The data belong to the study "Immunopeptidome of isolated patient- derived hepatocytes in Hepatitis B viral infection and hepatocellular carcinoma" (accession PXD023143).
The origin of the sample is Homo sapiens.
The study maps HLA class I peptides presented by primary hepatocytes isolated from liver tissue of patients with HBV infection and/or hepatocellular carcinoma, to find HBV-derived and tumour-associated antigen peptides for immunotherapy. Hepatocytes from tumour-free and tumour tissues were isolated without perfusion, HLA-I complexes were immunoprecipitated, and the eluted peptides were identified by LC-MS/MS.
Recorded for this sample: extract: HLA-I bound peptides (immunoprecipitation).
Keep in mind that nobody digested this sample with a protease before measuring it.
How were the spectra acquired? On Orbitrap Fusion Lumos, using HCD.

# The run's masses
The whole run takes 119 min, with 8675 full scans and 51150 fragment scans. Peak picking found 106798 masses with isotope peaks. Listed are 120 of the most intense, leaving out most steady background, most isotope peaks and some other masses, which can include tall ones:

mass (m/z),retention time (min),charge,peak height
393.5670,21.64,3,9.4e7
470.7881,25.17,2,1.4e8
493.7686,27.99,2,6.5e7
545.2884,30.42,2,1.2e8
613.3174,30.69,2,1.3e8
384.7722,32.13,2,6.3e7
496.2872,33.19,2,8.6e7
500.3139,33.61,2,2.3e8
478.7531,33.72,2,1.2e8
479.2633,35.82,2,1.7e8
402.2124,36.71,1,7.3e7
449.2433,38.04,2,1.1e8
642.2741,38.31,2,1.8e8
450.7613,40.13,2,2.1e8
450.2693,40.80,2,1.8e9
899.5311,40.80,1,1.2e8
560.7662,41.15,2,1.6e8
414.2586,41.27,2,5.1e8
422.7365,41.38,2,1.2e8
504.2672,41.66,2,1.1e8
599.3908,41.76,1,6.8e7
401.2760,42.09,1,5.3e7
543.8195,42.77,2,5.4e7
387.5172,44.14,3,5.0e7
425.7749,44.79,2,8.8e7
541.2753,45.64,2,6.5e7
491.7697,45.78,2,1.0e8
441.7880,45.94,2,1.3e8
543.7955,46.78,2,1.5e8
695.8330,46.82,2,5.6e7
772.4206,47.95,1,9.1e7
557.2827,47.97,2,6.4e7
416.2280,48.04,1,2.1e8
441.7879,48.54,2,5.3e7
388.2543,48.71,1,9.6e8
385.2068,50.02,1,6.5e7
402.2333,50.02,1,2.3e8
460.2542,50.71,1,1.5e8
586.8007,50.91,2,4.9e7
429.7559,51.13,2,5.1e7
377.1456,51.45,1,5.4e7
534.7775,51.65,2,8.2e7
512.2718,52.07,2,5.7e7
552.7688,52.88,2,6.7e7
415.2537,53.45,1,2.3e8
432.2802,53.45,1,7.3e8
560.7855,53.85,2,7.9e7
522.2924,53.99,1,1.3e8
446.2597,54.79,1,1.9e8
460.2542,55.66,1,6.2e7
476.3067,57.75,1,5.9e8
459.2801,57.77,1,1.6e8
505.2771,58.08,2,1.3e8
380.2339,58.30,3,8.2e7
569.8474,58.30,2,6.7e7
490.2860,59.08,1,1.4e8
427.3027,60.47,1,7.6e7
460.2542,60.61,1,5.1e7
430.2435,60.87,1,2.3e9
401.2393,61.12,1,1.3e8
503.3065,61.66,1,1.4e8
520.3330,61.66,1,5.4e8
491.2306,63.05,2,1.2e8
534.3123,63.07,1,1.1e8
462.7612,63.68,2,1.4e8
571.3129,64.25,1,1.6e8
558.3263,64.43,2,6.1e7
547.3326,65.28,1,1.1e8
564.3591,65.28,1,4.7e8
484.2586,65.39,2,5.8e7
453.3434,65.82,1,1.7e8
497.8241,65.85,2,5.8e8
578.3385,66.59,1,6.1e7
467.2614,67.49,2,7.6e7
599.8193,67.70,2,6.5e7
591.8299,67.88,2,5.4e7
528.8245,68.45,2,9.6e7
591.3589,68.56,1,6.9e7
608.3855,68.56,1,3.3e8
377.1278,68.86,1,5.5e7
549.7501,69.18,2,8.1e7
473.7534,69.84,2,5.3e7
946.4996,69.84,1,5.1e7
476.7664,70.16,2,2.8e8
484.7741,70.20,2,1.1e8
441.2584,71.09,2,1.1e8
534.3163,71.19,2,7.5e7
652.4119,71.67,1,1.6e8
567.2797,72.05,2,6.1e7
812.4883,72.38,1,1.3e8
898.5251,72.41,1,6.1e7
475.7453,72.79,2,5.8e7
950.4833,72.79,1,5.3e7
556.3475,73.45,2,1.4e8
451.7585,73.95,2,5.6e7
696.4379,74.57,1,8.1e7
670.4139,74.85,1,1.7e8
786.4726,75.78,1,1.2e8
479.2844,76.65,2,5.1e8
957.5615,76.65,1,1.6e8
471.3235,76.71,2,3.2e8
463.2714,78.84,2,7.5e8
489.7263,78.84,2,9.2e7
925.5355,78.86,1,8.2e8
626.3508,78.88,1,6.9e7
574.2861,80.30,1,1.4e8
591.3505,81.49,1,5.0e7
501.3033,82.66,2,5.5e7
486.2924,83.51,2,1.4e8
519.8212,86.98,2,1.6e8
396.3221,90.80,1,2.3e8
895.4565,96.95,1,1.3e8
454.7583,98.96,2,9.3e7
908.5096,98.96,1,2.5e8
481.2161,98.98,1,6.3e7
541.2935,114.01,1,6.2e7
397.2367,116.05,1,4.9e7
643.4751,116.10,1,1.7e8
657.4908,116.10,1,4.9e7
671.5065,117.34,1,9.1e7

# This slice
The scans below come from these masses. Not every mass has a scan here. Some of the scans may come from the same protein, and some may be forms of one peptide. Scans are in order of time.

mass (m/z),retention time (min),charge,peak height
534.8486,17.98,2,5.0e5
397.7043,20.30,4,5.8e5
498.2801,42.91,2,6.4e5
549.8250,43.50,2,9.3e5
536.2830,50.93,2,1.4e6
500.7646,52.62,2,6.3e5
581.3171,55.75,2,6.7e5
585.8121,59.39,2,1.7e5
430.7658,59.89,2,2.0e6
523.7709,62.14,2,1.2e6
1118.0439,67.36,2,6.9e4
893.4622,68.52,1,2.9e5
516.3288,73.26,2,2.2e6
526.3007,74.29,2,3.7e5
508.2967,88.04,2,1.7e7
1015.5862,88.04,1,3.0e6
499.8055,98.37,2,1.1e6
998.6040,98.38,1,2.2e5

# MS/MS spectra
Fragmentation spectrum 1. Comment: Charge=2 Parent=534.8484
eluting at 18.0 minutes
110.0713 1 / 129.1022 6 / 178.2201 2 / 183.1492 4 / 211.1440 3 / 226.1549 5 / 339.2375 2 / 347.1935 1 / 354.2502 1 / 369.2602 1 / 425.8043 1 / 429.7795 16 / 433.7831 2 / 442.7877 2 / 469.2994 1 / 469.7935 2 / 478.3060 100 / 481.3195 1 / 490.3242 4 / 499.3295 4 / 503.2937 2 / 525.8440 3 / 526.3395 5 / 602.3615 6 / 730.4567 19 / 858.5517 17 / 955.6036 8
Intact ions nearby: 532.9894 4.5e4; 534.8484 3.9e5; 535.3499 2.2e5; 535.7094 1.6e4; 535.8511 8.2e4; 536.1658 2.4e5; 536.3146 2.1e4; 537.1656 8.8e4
Matched peaks:
- 347.1935: y3
- 503.2937: y4
- 602.3615: y5
- 730.4567: y6
- 858.5517: y7
- 429.7795: y7++
- 955.6036: y8
- 478.3060: y8++
- 211.1440: b2
- 339.2375: b3
- 425.8043: b7++
- 490.3242: b8++
- 469.2994: y8-H2O++
- 469.7935: y8-NH3++
- 481.3195: b8-H2O++
- 183.1492: a2
- 525.8440: prec-H2O++
- 526.3395: prec-NH3++
- 226.1549: PK internal
- 354.2502: PKK internal
Proposed peptides:
* IPKKVRKEA	99%
Source protein: Dipeptidyl peptidase 9 (DPP9, Q86TI2)

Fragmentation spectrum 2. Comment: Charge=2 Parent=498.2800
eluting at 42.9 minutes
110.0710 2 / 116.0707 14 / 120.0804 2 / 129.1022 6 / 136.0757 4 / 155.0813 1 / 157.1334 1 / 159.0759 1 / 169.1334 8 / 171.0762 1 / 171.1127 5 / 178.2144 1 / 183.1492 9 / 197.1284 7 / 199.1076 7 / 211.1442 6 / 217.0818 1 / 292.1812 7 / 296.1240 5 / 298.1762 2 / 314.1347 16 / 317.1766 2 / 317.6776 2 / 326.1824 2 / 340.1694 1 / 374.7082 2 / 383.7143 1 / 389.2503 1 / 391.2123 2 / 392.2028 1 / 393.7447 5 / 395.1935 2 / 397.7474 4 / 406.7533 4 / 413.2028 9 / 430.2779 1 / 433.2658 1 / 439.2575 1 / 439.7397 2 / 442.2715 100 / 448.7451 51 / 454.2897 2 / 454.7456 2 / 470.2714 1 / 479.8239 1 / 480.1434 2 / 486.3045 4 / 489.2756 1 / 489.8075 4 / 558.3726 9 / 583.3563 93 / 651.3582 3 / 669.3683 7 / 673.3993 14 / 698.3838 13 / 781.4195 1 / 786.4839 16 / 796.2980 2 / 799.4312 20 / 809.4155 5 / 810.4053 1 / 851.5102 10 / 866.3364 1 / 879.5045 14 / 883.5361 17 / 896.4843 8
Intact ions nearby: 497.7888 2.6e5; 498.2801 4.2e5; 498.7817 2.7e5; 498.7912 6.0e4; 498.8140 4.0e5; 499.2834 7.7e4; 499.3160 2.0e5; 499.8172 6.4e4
Matched peaks:
- 389.2503: y3
- 486.3045: y4
- 583.3563: y5
- 292.1812: y5++
- 698.3838: y6
- 799.4312: y7
- 896.4843: y8
- 448.7451: y8++
- 197.1284: b2
- 298.1762: b3
- 413.2028: b4
- 781.4195: y7-H2O
- 391.2123: y7-H2O++
- 439.7397: y8-H2O++
- 395.1935: b4-H2O
- 169.1334: a2
- 489.2756: prec-H2O++
- 171.1127: PT-CO internal
- 199.1076: PT internal
- 217.0818: TD internal
- 296.1240: PTD-H2O internal
- 314.1347: PTD internal
Proposed peptides:
* VPTDPPRTI	99%
Source protein: F-box/WD repeat-containing protein 9 (FBXW9, Q5XUX1)

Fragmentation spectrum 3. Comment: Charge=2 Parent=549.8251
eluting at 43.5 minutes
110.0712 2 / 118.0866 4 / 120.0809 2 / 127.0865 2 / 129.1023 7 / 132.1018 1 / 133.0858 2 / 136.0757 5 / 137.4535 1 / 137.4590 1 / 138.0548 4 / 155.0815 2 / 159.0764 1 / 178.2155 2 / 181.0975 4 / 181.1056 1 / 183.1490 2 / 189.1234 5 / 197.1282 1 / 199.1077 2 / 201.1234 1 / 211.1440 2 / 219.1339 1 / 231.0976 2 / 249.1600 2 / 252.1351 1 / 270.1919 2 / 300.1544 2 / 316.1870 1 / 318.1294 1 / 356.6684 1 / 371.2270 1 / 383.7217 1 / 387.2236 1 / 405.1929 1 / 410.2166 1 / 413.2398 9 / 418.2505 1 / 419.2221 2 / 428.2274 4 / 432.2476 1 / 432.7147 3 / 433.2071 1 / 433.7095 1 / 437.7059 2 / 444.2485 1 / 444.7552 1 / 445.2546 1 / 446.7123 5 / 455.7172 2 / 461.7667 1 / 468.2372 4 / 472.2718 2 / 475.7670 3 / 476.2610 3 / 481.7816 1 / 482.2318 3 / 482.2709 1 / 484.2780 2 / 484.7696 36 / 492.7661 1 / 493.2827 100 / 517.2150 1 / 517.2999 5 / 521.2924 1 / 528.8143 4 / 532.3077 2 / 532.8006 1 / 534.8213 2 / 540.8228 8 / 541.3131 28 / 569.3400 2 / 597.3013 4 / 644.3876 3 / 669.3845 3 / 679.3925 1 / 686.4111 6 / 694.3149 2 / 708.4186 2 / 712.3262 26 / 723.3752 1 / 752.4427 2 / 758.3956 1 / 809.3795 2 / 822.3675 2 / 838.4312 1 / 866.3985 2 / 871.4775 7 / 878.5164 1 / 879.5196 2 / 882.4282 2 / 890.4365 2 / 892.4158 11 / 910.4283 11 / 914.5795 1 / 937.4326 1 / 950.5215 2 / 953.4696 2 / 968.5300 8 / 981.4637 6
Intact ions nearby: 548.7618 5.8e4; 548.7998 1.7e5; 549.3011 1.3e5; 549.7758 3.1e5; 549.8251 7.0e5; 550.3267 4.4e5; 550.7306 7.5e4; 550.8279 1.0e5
Matched peaks:
- 132.1018: y1
- 219.1339: y2
- 316.1870: y3
- 413.2398: y4
- 569.3400: y5
- 444.7552: y7++
- 493.2827: y8++
- 211.1440: b2
- 686.4111: b5
- 484.2780: b8++
- 201.1234: y2-H2O
- 708.4186: y6-NH3
- 871.4775: y7-NH3
- 968.5300: y8-NH3
- 484.7696: y8-NH3++
- 669.3845: b5-NH3
- 383.7217: b6-NH3++
- 432.2476: b7-NH3++
- 950.5215: b8-NH3
- 475.7670: b8-NH3++
- 183.1490: a2
- 540.8228: prec-H2O++
- 541.3131: prec-NH3++
- 136.0757: imm(Y)
- 445.2546: y7++ 13C
Proposed peptides:
* LPYRRPPSI	99%
Source protein: Abl interactor 2 (ABI2, Q9NYB9)

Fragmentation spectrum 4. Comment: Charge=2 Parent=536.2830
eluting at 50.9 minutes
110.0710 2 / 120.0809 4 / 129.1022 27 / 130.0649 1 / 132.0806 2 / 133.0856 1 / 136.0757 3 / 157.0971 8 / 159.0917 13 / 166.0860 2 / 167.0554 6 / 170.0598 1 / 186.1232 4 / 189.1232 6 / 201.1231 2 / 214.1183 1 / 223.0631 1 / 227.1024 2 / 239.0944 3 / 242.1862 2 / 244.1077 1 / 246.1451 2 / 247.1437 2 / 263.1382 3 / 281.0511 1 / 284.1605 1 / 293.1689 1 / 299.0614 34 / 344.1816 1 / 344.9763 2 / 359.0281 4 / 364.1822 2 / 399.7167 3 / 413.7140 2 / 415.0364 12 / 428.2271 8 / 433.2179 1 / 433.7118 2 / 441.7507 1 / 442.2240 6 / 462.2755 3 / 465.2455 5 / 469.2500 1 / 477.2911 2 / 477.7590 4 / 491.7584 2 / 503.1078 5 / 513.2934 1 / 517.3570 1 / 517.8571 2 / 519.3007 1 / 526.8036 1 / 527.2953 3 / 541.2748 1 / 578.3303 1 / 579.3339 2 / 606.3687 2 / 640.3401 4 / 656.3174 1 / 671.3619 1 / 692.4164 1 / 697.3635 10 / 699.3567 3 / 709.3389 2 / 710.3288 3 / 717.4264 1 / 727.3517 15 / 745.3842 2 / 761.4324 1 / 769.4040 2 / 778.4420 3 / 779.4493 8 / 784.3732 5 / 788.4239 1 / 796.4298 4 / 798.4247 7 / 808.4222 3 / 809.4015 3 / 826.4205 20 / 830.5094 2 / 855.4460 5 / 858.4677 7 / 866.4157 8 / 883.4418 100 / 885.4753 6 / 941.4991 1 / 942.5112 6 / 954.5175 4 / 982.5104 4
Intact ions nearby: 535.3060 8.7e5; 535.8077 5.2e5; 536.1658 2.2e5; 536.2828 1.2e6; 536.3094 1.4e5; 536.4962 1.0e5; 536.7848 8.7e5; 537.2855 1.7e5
Matched peaks:
- 189.1232: y2
- 246.1451: y3
- 788.4239: y8
- 885.4753: y9
- 656.3174: b5
- 727.3517: b6
- 364.1822: b6++
- 826.4205: b7
- 413.7140: b7++
- 883.4418: b8
- 442.2240: b8++
- 982.5104: b9
- 491.7584: b9++
- 709.3389: b6-H2O
- 710.3288: b6-NH3
- 809.4015: b7-NH3
- 866.4157: b8-NH3
- 433.2179: b8-H2O++
- 433.7118: b8-NH3++
- 699.3567: a6
- 798.4247: a7
- 855.4460: a8
- 954.5175: a9
- 129.1022: VG-CO internal
- 157.0971: VG internal
- 541.2748: PRESA internal
- 640.3401: PRESAV internal
- 159.0917: imm(W)
Proposed peptides:
* WPRESAVGVA	99%
Source protein: Baculoviral IAP repeat-containing protein 1 (NAIP, Q13075)

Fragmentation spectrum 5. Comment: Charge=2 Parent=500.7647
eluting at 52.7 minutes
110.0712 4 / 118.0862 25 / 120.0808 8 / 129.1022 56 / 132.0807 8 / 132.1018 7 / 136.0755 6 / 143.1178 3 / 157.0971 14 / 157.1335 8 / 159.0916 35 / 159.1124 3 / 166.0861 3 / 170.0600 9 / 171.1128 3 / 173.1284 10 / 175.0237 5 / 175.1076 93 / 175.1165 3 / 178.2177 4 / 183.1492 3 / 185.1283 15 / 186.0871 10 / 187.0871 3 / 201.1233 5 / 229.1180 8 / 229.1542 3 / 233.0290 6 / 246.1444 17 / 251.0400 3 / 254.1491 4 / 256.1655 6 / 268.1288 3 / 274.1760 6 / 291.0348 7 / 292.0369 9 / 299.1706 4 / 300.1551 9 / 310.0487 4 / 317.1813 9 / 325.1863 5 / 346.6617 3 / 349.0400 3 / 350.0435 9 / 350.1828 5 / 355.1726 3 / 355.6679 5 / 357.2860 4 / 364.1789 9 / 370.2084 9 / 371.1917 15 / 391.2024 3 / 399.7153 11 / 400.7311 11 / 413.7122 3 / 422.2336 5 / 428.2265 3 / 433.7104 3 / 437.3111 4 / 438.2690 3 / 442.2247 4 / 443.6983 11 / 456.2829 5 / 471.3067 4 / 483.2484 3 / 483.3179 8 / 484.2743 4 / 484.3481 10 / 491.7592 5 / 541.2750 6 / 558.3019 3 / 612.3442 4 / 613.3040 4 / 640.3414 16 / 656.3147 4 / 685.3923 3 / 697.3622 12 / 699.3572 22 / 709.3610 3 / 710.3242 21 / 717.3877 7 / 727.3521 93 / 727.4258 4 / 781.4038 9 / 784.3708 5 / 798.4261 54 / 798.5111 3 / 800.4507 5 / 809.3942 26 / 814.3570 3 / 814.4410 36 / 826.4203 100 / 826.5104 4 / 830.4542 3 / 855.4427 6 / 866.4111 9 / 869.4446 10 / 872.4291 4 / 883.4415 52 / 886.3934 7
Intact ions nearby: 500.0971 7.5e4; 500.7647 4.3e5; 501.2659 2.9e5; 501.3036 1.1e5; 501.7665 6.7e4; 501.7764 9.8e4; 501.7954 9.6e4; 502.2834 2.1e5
Against scan 4, this peptide measures about 71.04 Da lighter. Recurring here: that scan's b5, b6, b6++, b7, b7++, b8 and b8++. Moved by the same mass: scan 4's y2 to 118.0862 (y1 here), y3 to 175.1076 (y2 here), y8 to 717.3877 (y7 here), y9 to 814.4410 (y8 here).
Matched peaks:
- 118.0862: y1
- 175.1076: y2
- 274.1760: y3
- 717.3877: y7
- 814.4410: y8
- 656.3147: b5
- 727.3521: b6
- 364.1789: b6++
- 826.4203: b7
- 413.7122: b7++
- 883.4415: b8
- 442.2247: b8++
- 157.0971: y2-H2O
- 256.1655: y3-H2O
- 422.2336: b3-H2O
- 710.3242: b6-NH3
- 355.1726: b6-H2O++
- 355.6679: b6-NH3++
- 809.3942: b7-NH3
- 866.4111: b8-NH3
- 433.7104: b8-NH3++
- 699.3572: a6
- 798.4261: a7
- 855.4427: a8
- 491.7592: prec-H2O++
- 143.1178: AV-CO internal
- 171.1128: AV internal
- 541.2750: PRESA internal
- 640.3414: PRESAV internal
- 159.0916: imm(W)
Proposed peptides:
* WPRESAVGV	99%
Source protein: Baculoviral IAP repeat-containing protein 1 (NAIP, Q13075)

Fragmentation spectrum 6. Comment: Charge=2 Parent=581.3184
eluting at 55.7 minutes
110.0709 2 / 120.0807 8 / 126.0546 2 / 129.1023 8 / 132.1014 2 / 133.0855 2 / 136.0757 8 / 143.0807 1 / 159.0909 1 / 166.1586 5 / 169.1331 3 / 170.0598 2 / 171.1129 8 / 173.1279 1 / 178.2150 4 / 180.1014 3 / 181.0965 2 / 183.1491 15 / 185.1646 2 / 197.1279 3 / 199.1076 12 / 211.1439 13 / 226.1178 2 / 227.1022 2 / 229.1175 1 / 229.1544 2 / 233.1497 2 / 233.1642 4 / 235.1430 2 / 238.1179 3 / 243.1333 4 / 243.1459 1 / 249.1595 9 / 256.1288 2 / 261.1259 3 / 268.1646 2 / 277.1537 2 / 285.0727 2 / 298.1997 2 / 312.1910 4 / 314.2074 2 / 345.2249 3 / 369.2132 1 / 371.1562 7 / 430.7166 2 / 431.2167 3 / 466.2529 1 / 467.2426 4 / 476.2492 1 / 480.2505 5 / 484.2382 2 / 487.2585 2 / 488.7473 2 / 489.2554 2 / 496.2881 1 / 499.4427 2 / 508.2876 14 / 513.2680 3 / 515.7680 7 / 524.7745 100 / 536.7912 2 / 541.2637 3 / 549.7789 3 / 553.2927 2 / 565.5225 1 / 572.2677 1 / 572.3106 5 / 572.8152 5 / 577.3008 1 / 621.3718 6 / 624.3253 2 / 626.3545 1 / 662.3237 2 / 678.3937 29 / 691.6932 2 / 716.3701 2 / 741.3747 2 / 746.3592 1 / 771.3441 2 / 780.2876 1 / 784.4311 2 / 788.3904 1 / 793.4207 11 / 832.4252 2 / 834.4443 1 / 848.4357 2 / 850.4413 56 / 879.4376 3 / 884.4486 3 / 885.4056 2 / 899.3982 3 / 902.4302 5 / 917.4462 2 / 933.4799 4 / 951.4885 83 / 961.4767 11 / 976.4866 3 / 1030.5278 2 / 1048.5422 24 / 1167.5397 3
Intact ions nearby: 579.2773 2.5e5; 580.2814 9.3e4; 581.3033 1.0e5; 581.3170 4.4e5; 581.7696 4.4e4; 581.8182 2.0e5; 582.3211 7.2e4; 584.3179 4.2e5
Matched peaks:
- 345.2249: y3
- 508.2876: y4
- 621.3718: y5
- 678.3937: y6
- 793.4207: y7
- 850.4413: y8
- 951.4885: y9
- 476.2492: y9++
- 1048.5422: y10
- 524.7745: y10++
- 211.1439: b2
- 312.1910: b3
- 369.2132: b4
- 484.2382: b5
- 541.2637: b6
- 487.2585: b9++
- 536.7912: b10++
- 171.1129: y2-H2O
- 832.4252: y8-H2O
- 933.4799: y9-H2O
- 467.2426: y9-H2O++
- 1030.5278: y10-H2O
- 515.7680: y10-H2O++
- 183.1491: a2
- 513.2680: a6
- 572.3106: prec-H2O++
- 181.0965: PT-H2O internal
- 199.1076: PT internal
- 238.1179: PTG-H2O internal
- 249.1595: IY-CO internal
- 256.1288: PTG internal
- 277.1537: IY internal
- 371.1562: PTGD internal
- 136.0757: imm(Y)
- 572.8152: prec-H2O++ 13C
Proposed peptides:
* LPTGDGIYRVA	99%
Source protein: Baculoviral IAP repeat-containing protein 1 (NAIP, Q13075)

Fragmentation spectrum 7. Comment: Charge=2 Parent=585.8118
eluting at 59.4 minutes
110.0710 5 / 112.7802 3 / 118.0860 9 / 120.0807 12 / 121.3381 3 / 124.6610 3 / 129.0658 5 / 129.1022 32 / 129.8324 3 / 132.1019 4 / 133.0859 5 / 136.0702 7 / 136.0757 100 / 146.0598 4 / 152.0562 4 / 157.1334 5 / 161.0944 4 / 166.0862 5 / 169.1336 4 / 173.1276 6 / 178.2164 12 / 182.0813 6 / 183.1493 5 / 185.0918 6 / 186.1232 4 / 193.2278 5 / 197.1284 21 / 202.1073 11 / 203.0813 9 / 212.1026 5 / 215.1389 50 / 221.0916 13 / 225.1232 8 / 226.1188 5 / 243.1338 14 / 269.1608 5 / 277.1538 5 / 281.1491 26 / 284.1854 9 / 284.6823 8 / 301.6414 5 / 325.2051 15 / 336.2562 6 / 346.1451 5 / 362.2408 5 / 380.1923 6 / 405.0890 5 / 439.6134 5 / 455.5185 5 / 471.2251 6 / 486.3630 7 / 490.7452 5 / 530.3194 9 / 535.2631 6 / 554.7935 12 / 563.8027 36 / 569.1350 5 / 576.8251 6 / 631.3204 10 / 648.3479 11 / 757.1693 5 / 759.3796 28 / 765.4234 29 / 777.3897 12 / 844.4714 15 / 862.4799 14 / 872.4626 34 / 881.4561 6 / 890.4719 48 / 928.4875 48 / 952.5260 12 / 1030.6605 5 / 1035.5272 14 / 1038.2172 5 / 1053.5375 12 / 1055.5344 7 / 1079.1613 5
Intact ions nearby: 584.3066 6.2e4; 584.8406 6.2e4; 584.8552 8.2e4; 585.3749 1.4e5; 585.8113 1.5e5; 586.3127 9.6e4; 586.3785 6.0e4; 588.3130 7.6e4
Matched peaks:
- 118.0860: y1
- 281.1491: y2
- 765.4234: y6
- 928.4875: y7
- 243.1338: b2
- 777.3897: b6
- 890.4719: b7
- 1053.5375: b8
- 225.1232: b2-H2O
- 631.3204: b5-H2O
- 759.3796: b6-H2O
- 380.1923: b6-H2O++
- 872.4626: b7-H2O
- 1035.5272: b8-H2O
- 215.1389: a2
- 862.4799: a7
- 277.1538: LY internal
- 535.2631: YSRQ internal
- 136.0757: imm(Y)
Proposed peptides:
* ELYSRQLYV	99%
Source protein: Ubiquitin-like modifier-activating enzyme 7 (UBA7, P41226)

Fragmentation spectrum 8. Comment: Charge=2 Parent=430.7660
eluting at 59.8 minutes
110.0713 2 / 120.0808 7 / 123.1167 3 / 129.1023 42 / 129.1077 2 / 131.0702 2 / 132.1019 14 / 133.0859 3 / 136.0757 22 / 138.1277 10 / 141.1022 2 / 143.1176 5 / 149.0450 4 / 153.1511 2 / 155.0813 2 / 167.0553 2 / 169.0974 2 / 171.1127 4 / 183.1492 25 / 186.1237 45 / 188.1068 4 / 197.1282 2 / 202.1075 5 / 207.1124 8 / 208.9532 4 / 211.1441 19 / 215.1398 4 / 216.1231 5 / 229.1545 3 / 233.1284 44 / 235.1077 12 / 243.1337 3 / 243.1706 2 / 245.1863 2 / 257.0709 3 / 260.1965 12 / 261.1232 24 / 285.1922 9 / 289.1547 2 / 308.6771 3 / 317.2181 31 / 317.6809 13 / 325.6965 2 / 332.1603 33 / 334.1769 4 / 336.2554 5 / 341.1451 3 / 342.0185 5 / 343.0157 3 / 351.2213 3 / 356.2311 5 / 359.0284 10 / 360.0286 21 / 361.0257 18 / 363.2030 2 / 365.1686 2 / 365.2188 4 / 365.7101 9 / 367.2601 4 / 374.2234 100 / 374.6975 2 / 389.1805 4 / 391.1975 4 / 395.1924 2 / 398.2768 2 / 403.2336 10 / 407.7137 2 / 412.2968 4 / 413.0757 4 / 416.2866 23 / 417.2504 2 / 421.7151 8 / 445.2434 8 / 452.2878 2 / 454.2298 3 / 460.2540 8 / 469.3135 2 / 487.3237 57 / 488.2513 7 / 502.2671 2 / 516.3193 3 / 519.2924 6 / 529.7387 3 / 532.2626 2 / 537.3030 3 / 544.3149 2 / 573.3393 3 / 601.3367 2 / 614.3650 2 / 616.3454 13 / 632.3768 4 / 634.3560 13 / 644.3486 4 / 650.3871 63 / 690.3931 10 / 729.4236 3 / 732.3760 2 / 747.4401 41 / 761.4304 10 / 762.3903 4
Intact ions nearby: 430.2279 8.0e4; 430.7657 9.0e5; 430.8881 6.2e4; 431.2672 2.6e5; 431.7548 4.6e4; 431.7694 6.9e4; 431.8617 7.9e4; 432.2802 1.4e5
Matched peaks:
- 132.1019: y1
- 260.1965: y2
- 317.2181: y3
- 416.2866: y4
- 487.3237: y5
- 650.3871: y6
- 325.6965: y6++
- 747.4401: y7
- 374.2234: y7++
- 211.1441: b2
- 445.2434: b4
- 544.3149: b5
- 601.3367: b6
- 729.4236: b7
- 365.2188: b7++
- 243.1706: y2-NH3
- 398.2768: y4-H2O
- 365.7101: y7-NH3++
- 183.1492: a2
- 417.2504: a4
- 516.3193: a5
- 573.3393: a6
- 143.1176: AV-CO internal
- 171.1127: AV internal
- 186.1237: GK internal
- 207.1124: YA-CO internal
- 233.1284: PY-CO internal
- 235.1077: YA internal
- 261.1232: PY internal
- 285.1922: VGK internal
- 332.1603: PYA internal
- 334.1769: YAV internal
- 356.2311: AVGK internal
- 391.1975: YAVG internal
- 488.2513: PYAVG internal
- 616.3454: PYAVGK internal
- 136.0757: imm(Y)
Proposed peptides:
* LPYAVGKL	99%
Source protein: Cleavage and polyadenylation specificity factor subunit 2 (CPSF2, Q9P2I0)

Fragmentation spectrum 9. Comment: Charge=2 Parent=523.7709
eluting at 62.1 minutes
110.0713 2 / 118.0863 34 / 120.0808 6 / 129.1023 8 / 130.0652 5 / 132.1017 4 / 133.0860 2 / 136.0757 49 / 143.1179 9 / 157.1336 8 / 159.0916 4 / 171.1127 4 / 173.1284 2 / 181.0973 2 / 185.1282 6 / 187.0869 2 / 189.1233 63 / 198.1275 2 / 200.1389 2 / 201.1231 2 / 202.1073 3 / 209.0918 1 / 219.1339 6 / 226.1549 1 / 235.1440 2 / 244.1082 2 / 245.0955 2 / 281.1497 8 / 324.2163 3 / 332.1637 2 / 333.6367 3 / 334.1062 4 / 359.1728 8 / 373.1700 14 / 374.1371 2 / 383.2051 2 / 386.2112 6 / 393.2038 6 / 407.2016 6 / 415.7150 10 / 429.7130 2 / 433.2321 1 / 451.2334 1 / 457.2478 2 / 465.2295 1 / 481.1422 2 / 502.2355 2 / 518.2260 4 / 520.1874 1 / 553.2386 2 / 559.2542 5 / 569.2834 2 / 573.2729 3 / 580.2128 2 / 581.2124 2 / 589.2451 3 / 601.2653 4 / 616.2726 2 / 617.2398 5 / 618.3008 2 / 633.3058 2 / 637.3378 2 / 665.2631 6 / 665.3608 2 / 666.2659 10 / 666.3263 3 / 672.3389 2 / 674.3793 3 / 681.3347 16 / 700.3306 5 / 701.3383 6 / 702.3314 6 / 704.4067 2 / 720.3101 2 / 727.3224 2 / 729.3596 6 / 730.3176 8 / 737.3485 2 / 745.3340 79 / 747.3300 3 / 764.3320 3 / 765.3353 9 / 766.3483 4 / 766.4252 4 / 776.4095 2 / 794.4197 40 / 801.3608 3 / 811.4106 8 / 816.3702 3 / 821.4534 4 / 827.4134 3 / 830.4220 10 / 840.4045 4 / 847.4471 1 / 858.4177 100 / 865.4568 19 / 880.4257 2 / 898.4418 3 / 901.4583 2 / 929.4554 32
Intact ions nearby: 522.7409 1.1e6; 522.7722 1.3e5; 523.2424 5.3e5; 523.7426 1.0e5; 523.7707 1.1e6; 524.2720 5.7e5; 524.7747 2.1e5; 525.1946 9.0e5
Matched peaks:
- 118.0863: y1
- 189.1233: y2
- 226.1549: b2
- 502.2355: b4
- 559.2542: b5
- 745.3340: b6
- 373.1700: b6++
- 858.4177: b7
- 429.7130: b7++
- 929.4554: b8
- 465.2295: b8++
- 171.1127: y2-H2O
- 681.3347: b6-CH4SO
- 727.3224: b6-H2O
- 794.4197: b7-CH4SO
- 840.4045: b7-H2O
- 865.4568: b8-CH4SO
- 830.4220: a7
- 901.4583: a8
- 157.1336: IA-CO internal
- 185.1282: IA internal
- 244.1082: GW internal
- 245.0955: PM(ox) internal
- 334.1062: M(ox)EG internal
- 374.1371: PM(ox)E internal
- 520.1874: M(ox)EGW internal
- 617.2398: PM(ox)EGW internal
- 730.3176: PM(ox)EGWI internal
- 159.0916: imm(W)
Proposed peptides:
* KPM(ox)EGWIAV	99%
Source protein: Mediator of RNA polymerase II transcription subunit 16 (MED16, Q9Y2X0)

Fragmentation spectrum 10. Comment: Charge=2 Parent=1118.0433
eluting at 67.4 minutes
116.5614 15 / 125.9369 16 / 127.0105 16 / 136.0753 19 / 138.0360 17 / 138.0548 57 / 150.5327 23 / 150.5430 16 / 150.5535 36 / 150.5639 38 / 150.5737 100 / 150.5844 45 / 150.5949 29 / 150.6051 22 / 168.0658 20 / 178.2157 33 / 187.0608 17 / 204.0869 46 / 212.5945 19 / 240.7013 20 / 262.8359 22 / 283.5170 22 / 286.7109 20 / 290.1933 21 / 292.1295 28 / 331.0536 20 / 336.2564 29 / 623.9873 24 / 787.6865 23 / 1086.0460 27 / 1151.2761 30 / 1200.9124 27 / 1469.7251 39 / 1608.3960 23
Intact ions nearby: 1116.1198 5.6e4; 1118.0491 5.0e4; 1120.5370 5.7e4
Matched peaks: nothing assigned
Proposed peptides: none found

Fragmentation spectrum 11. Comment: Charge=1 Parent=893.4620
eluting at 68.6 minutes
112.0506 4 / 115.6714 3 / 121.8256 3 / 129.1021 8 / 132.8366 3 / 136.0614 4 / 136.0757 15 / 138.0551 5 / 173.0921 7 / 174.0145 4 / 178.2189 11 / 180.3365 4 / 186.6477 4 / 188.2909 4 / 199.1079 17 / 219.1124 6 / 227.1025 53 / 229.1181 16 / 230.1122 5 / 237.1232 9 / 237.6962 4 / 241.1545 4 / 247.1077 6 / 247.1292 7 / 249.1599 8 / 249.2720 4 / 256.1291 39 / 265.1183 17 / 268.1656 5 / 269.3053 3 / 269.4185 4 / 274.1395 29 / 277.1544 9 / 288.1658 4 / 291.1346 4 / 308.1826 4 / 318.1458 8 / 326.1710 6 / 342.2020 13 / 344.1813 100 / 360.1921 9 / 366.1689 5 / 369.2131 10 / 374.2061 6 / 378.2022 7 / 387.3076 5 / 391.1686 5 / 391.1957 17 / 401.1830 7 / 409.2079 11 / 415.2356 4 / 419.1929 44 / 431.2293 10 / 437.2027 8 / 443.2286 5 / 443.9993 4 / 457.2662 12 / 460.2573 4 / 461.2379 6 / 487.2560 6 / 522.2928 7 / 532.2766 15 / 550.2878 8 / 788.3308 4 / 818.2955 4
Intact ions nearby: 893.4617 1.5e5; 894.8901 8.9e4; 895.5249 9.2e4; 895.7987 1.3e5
Matched peaks:
- 247.1292: y2
- 344.1813: y3
- 457.2662: y4
- 173.0921: b2
- 274.1395: b3
- 437.2027: b4
- 550.2878: b5
- 229.1181: y2-H2O
- 326.1710: y3-H2O
- 419.1929: b4-H2O
- 532.2766: b5-H2O
- 409.2079: a4
- 522.2928: a5
- 360.1921: TYL-H2O internal
- 374.2061: YLP internal
- 378.2022: TYL internal
- 136.0757: imm(Y)
Proposed peptides:
* TATYLPEV	99%
Source protein: Nuclear protein AMMECR1 (AMMECR1, Q9Y4X0) (or a close relative)

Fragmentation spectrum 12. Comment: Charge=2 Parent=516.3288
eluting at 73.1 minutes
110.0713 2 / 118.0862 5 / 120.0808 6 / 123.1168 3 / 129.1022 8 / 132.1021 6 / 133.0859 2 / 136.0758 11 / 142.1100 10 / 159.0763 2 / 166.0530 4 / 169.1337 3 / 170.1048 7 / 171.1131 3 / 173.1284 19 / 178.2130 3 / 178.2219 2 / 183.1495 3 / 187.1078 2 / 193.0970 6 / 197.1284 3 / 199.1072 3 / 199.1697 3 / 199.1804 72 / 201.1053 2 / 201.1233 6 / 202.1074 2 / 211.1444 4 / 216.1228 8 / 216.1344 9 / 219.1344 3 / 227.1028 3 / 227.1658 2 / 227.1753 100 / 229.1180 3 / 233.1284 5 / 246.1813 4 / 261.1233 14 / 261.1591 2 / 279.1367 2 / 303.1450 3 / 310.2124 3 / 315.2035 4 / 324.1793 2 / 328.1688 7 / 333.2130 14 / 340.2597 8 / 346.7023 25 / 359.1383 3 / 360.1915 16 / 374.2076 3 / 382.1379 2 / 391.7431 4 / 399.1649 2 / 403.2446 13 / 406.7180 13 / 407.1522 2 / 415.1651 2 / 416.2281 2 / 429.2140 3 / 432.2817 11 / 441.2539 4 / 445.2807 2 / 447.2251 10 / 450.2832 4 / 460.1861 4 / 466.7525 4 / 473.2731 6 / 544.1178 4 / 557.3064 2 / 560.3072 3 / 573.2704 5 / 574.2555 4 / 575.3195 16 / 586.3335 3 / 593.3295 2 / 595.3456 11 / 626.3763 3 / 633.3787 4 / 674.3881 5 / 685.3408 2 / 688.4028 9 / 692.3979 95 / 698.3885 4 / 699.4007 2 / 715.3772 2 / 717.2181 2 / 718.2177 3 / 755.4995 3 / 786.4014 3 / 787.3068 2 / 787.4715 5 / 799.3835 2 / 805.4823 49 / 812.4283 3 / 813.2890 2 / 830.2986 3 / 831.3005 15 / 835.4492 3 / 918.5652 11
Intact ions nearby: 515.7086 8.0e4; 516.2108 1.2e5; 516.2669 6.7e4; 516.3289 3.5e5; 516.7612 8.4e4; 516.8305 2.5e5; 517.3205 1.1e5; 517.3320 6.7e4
Matched peaks:
- 118.0862: y1
- 246.1813: y2
- 333.2130: y3
- 432.2817: y4
- 595.3456: y5
- 692.3979: y6
- 346.7023: y6++
- 805.4823: y7
- 403.2446: y7++
- 918.5652: y8
- 227.1753: b2
- 340.2597: b3
- 315.2035: y3-H2O
- 674.3881: y6-H2O
- 787.4715: y7-H2O
- 199.1804: a2
- 183.1495: LP-CO internal
- 187.1078: VS internal
- 211.1444: LP internal
- 216.1344: SK internal
- 233.1284: PY-CO internal
- 261.1233: PY internal
- 360.1915: PYV internal
- 374.2076: LPY internal
- 447.2251: PYVS internal
- 473.2731: LPYV internal
- 575.3195: PYVSK internal
- 136.0758: imm(Y)
Proposed peptides:
* ILLPYVSKV	99%
Source protein: Endosomal/lysosomal proton channel TMEM175 (TMEM175, Q9BSA9)

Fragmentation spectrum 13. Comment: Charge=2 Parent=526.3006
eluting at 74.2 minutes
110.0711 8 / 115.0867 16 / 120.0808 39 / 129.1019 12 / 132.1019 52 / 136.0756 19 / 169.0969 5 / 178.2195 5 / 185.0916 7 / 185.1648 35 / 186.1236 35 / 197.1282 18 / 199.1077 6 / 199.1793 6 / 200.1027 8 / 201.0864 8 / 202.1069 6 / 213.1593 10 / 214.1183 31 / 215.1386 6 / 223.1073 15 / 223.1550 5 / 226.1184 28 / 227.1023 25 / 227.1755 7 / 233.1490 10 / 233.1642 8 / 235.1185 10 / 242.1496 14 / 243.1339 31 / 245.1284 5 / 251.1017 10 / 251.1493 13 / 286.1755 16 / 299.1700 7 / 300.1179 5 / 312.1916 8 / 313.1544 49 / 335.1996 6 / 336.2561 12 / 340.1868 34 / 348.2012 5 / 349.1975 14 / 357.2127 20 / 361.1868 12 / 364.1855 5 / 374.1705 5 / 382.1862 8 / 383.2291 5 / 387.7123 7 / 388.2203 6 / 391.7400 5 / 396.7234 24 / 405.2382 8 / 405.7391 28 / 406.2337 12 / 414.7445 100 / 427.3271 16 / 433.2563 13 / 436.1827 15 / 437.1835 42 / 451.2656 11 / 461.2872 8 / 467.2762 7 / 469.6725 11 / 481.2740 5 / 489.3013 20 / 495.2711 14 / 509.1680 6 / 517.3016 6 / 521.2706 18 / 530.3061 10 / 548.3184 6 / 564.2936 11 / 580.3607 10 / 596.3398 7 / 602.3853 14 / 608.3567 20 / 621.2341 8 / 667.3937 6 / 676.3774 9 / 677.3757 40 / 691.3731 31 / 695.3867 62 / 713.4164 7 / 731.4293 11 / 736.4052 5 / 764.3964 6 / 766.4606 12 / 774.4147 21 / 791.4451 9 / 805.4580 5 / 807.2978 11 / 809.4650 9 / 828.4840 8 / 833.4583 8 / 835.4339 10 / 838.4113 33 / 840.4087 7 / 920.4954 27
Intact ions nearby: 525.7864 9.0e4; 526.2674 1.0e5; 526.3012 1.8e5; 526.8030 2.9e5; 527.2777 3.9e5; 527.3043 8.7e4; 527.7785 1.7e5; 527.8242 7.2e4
Matched peaks:
- 132.1019: y1
- 357.2127: y3
- 245.1284: b2
- 382.1862: b3
- 495.2711: b4
- 608.3567: b5
- 695.3867: b6
- 348.2012: b6++
- 396.7234: b7++
- 920.4954: b8
- 242.1496: y2-H2O
- 243.1339: y2-NH3
- 340.1868: y3-NH3
- 677.3757: b6-H2O
- 467.2762: a4
- 580.3607: a5
- 667.3937: a6
- 451.2656: HLLS internal
- 461.2872: PHLL internal
- 548.3184: PHLLS internal
- 110.0711: imm(H)
- 120.0808: imm(F)
Proposed peptides:
* FPHLLSPQI	99%
Source protein: Endosomal/lysosomal proton channel TMEM175 (TMEM175, Q9BSA9)

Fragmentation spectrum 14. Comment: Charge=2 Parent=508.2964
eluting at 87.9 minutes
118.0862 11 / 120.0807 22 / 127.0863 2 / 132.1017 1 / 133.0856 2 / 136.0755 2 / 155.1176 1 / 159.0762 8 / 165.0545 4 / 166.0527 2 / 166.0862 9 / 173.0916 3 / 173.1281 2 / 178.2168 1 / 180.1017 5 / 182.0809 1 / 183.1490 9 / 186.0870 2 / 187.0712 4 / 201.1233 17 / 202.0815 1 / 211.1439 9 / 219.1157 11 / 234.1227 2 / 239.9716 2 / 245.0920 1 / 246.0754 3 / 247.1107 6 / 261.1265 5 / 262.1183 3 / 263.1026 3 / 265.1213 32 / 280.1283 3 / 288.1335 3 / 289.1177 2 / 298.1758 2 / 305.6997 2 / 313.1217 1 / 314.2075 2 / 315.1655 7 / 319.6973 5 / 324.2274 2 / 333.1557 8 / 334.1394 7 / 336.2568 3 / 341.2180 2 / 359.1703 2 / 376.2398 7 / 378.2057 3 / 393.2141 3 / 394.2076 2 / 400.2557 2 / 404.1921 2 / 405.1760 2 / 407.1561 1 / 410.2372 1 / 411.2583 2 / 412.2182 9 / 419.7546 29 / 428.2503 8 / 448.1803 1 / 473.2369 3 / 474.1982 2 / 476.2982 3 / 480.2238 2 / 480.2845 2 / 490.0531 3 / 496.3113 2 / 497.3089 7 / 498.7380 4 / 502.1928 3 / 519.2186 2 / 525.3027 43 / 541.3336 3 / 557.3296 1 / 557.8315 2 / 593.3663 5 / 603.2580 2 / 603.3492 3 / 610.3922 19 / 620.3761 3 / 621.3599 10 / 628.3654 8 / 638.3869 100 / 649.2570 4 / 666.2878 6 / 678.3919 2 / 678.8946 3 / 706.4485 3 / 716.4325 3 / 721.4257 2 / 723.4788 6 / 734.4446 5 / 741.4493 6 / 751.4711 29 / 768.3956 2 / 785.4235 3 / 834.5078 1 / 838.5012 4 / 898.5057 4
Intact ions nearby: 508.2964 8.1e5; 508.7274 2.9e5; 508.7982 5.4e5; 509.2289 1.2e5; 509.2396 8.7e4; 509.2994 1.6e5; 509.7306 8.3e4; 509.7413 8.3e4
Matched peaks:
- 118.0862: y1
- 265.1213: y2
- 378.2057: y3
- 211.1439: b2
- 324.2274: b3
- 411.2583: b4
- 525.3027: b5
- 638.3869: b6
- 751.4711: b7
- 898.5057: b8
- 201.1233: y2-CH4SO
- 247.1107: y2-H2O
- 314.2075: y3-CH4SO
- 541.3336: y5-CH4SO
- 628.3654: y6-CH4SO
- 741.4493: y7-CH4SO
- 838.5012: y8-CH4SO
- 620.3761: b6-H2O
- 621.3599: b6-NH3
- 734.4446: b7-NH3
- 834.5078: b8-CH4SO
- 183.1490: a2
- 497.3089: a5
- 610.3922: a6
- 723.4788: a7
- 476.2982: prec-CH4SO++
- 202.0815: SN internal
- 261.1265: LM(ox) internal
- 298.1758: PIS internal
- 315.1655: ISN internal
- 341.2180: NIL internal
- 412.2182: PISN internal
- 428.2503: ISNI internal
Proposed peptides:
* IPISNILM(ox)V	99%
Source protein: Interferon-induced protein 44-like (IFI44L, Q53G44)

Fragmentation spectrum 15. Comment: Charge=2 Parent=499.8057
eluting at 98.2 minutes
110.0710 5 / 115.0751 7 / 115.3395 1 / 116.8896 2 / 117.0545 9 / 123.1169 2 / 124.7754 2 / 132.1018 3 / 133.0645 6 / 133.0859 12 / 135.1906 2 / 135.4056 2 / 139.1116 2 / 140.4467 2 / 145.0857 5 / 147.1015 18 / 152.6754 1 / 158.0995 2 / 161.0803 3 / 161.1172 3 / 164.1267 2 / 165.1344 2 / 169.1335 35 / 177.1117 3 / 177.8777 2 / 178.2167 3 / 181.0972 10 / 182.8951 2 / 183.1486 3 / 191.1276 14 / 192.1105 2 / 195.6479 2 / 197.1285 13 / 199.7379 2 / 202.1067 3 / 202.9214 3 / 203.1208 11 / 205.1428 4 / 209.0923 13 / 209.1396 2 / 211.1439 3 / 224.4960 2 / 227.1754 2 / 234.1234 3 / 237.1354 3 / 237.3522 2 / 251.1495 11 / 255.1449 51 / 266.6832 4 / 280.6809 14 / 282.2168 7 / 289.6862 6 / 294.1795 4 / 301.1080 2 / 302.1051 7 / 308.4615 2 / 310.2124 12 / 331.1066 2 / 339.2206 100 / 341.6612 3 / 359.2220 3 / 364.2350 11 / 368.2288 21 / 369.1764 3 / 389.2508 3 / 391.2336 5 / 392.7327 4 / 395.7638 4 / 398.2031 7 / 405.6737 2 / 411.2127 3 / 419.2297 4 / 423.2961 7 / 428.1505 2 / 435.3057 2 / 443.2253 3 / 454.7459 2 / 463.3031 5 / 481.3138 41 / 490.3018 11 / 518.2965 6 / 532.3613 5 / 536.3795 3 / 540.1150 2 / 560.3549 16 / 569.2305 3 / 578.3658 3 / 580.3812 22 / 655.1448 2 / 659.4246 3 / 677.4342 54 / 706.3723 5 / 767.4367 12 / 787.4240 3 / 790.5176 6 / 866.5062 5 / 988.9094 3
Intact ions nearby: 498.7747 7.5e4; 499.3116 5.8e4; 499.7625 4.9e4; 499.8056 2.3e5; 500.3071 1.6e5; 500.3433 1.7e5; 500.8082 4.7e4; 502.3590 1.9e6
Matched peaks:
- 255.1449: y2
- 368.2288: y3
- 481.3138: y4
- 580.3812: y5
- 677.4342: y6
- 339.2206: y6++
- 790.5176: y7
- 395.7638: y7++
- 209.0923: b2
- 419.2297: b4
- 518.2965: b5
- 237.1354: y2-H2O
- 463.3031: y4-H2O
- 181.0972: a2
- 294.1795: a3
- 391.2336: a4
- 490.3018: a5
- 169.1335: PV-CO internal
- 183.1486: PL-CO internal
- 197.1285: PV internal
- 211.1439: PL internal
- 227.1754: IL internal
- 251.1495: LH internal
- 310.2124: LPV internal
- 364.2350: ILH internal
- 423.2961: LPVI internal
- 560.3549: PVILH internal
- 110.0710: imm(H)
Proposed peptides:
* (pyro)-QPLPVILHV	99%
Source protein: Activating transcription factor 7-interacting protein 1 (ATF7IP, Q6VMQ6)

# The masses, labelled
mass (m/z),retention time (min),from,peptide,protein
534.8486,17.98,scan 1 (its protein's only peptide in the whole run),IPKKVRKEA,DPP9 (rests on one peptide)
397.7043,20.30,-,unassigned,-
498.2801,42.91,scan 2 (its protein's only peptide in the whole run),VPTDPPRTI,FBXW9 (rests on one peptide)
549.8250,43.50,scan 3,LPYRRPPSI,ABI2
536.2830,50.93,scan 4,WPRESAVGVA,NAIP
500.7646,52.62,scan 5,WPRESAVGV,NAIP
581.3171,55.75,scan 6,LPTGDGIYRVA,NAIP
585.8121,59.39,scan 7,ELYSRQLYV,UBA7
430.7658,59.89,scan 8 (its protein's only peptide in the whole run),LPYAVGKL,CPSF2 (rests on one peptide)
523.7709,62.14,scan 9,KPM(ox)EGWIAV,MED16
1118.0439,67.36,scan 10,unassigned,-
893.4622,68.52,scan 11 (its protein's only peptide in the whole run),TATYLPEV,AMMECR1 (or a close relative) (rests on one peptide)
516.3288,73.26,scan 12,ILLPYVSKV,TMEM175
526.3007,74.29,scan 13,FPHLLSPQI,TMEM175
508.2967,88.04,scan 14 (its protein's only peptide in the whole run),IPISNILM(ox)V,IFI44L (rests on one peptide)
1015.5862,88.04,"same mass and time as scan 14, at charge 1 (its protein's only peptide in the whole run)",IPISNILM(ox)V,IFI44L (rests on one peptide)
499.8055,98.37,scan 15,(pyro)-QPLPVILHV,ATF7IP
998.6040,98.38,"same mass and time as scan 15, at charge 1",(pyro)-QPLPVILHV,ATF7IP

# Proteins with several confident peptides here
- Scans 4, 5 and 6: 3 peptides of Baculoviral IAP repeat-containing protein 1 (NAIP, Q13075). These scans cover residues 288-297 and 1242-1252 of its 1403 residues.
- Scans 12 and 13: 2 peptides of Endosomal/lysosomal proton channel TMEM175 (TMEM175, Q9BSA9). These scans cover residues 164-172 and 218-226 of its 504 residues.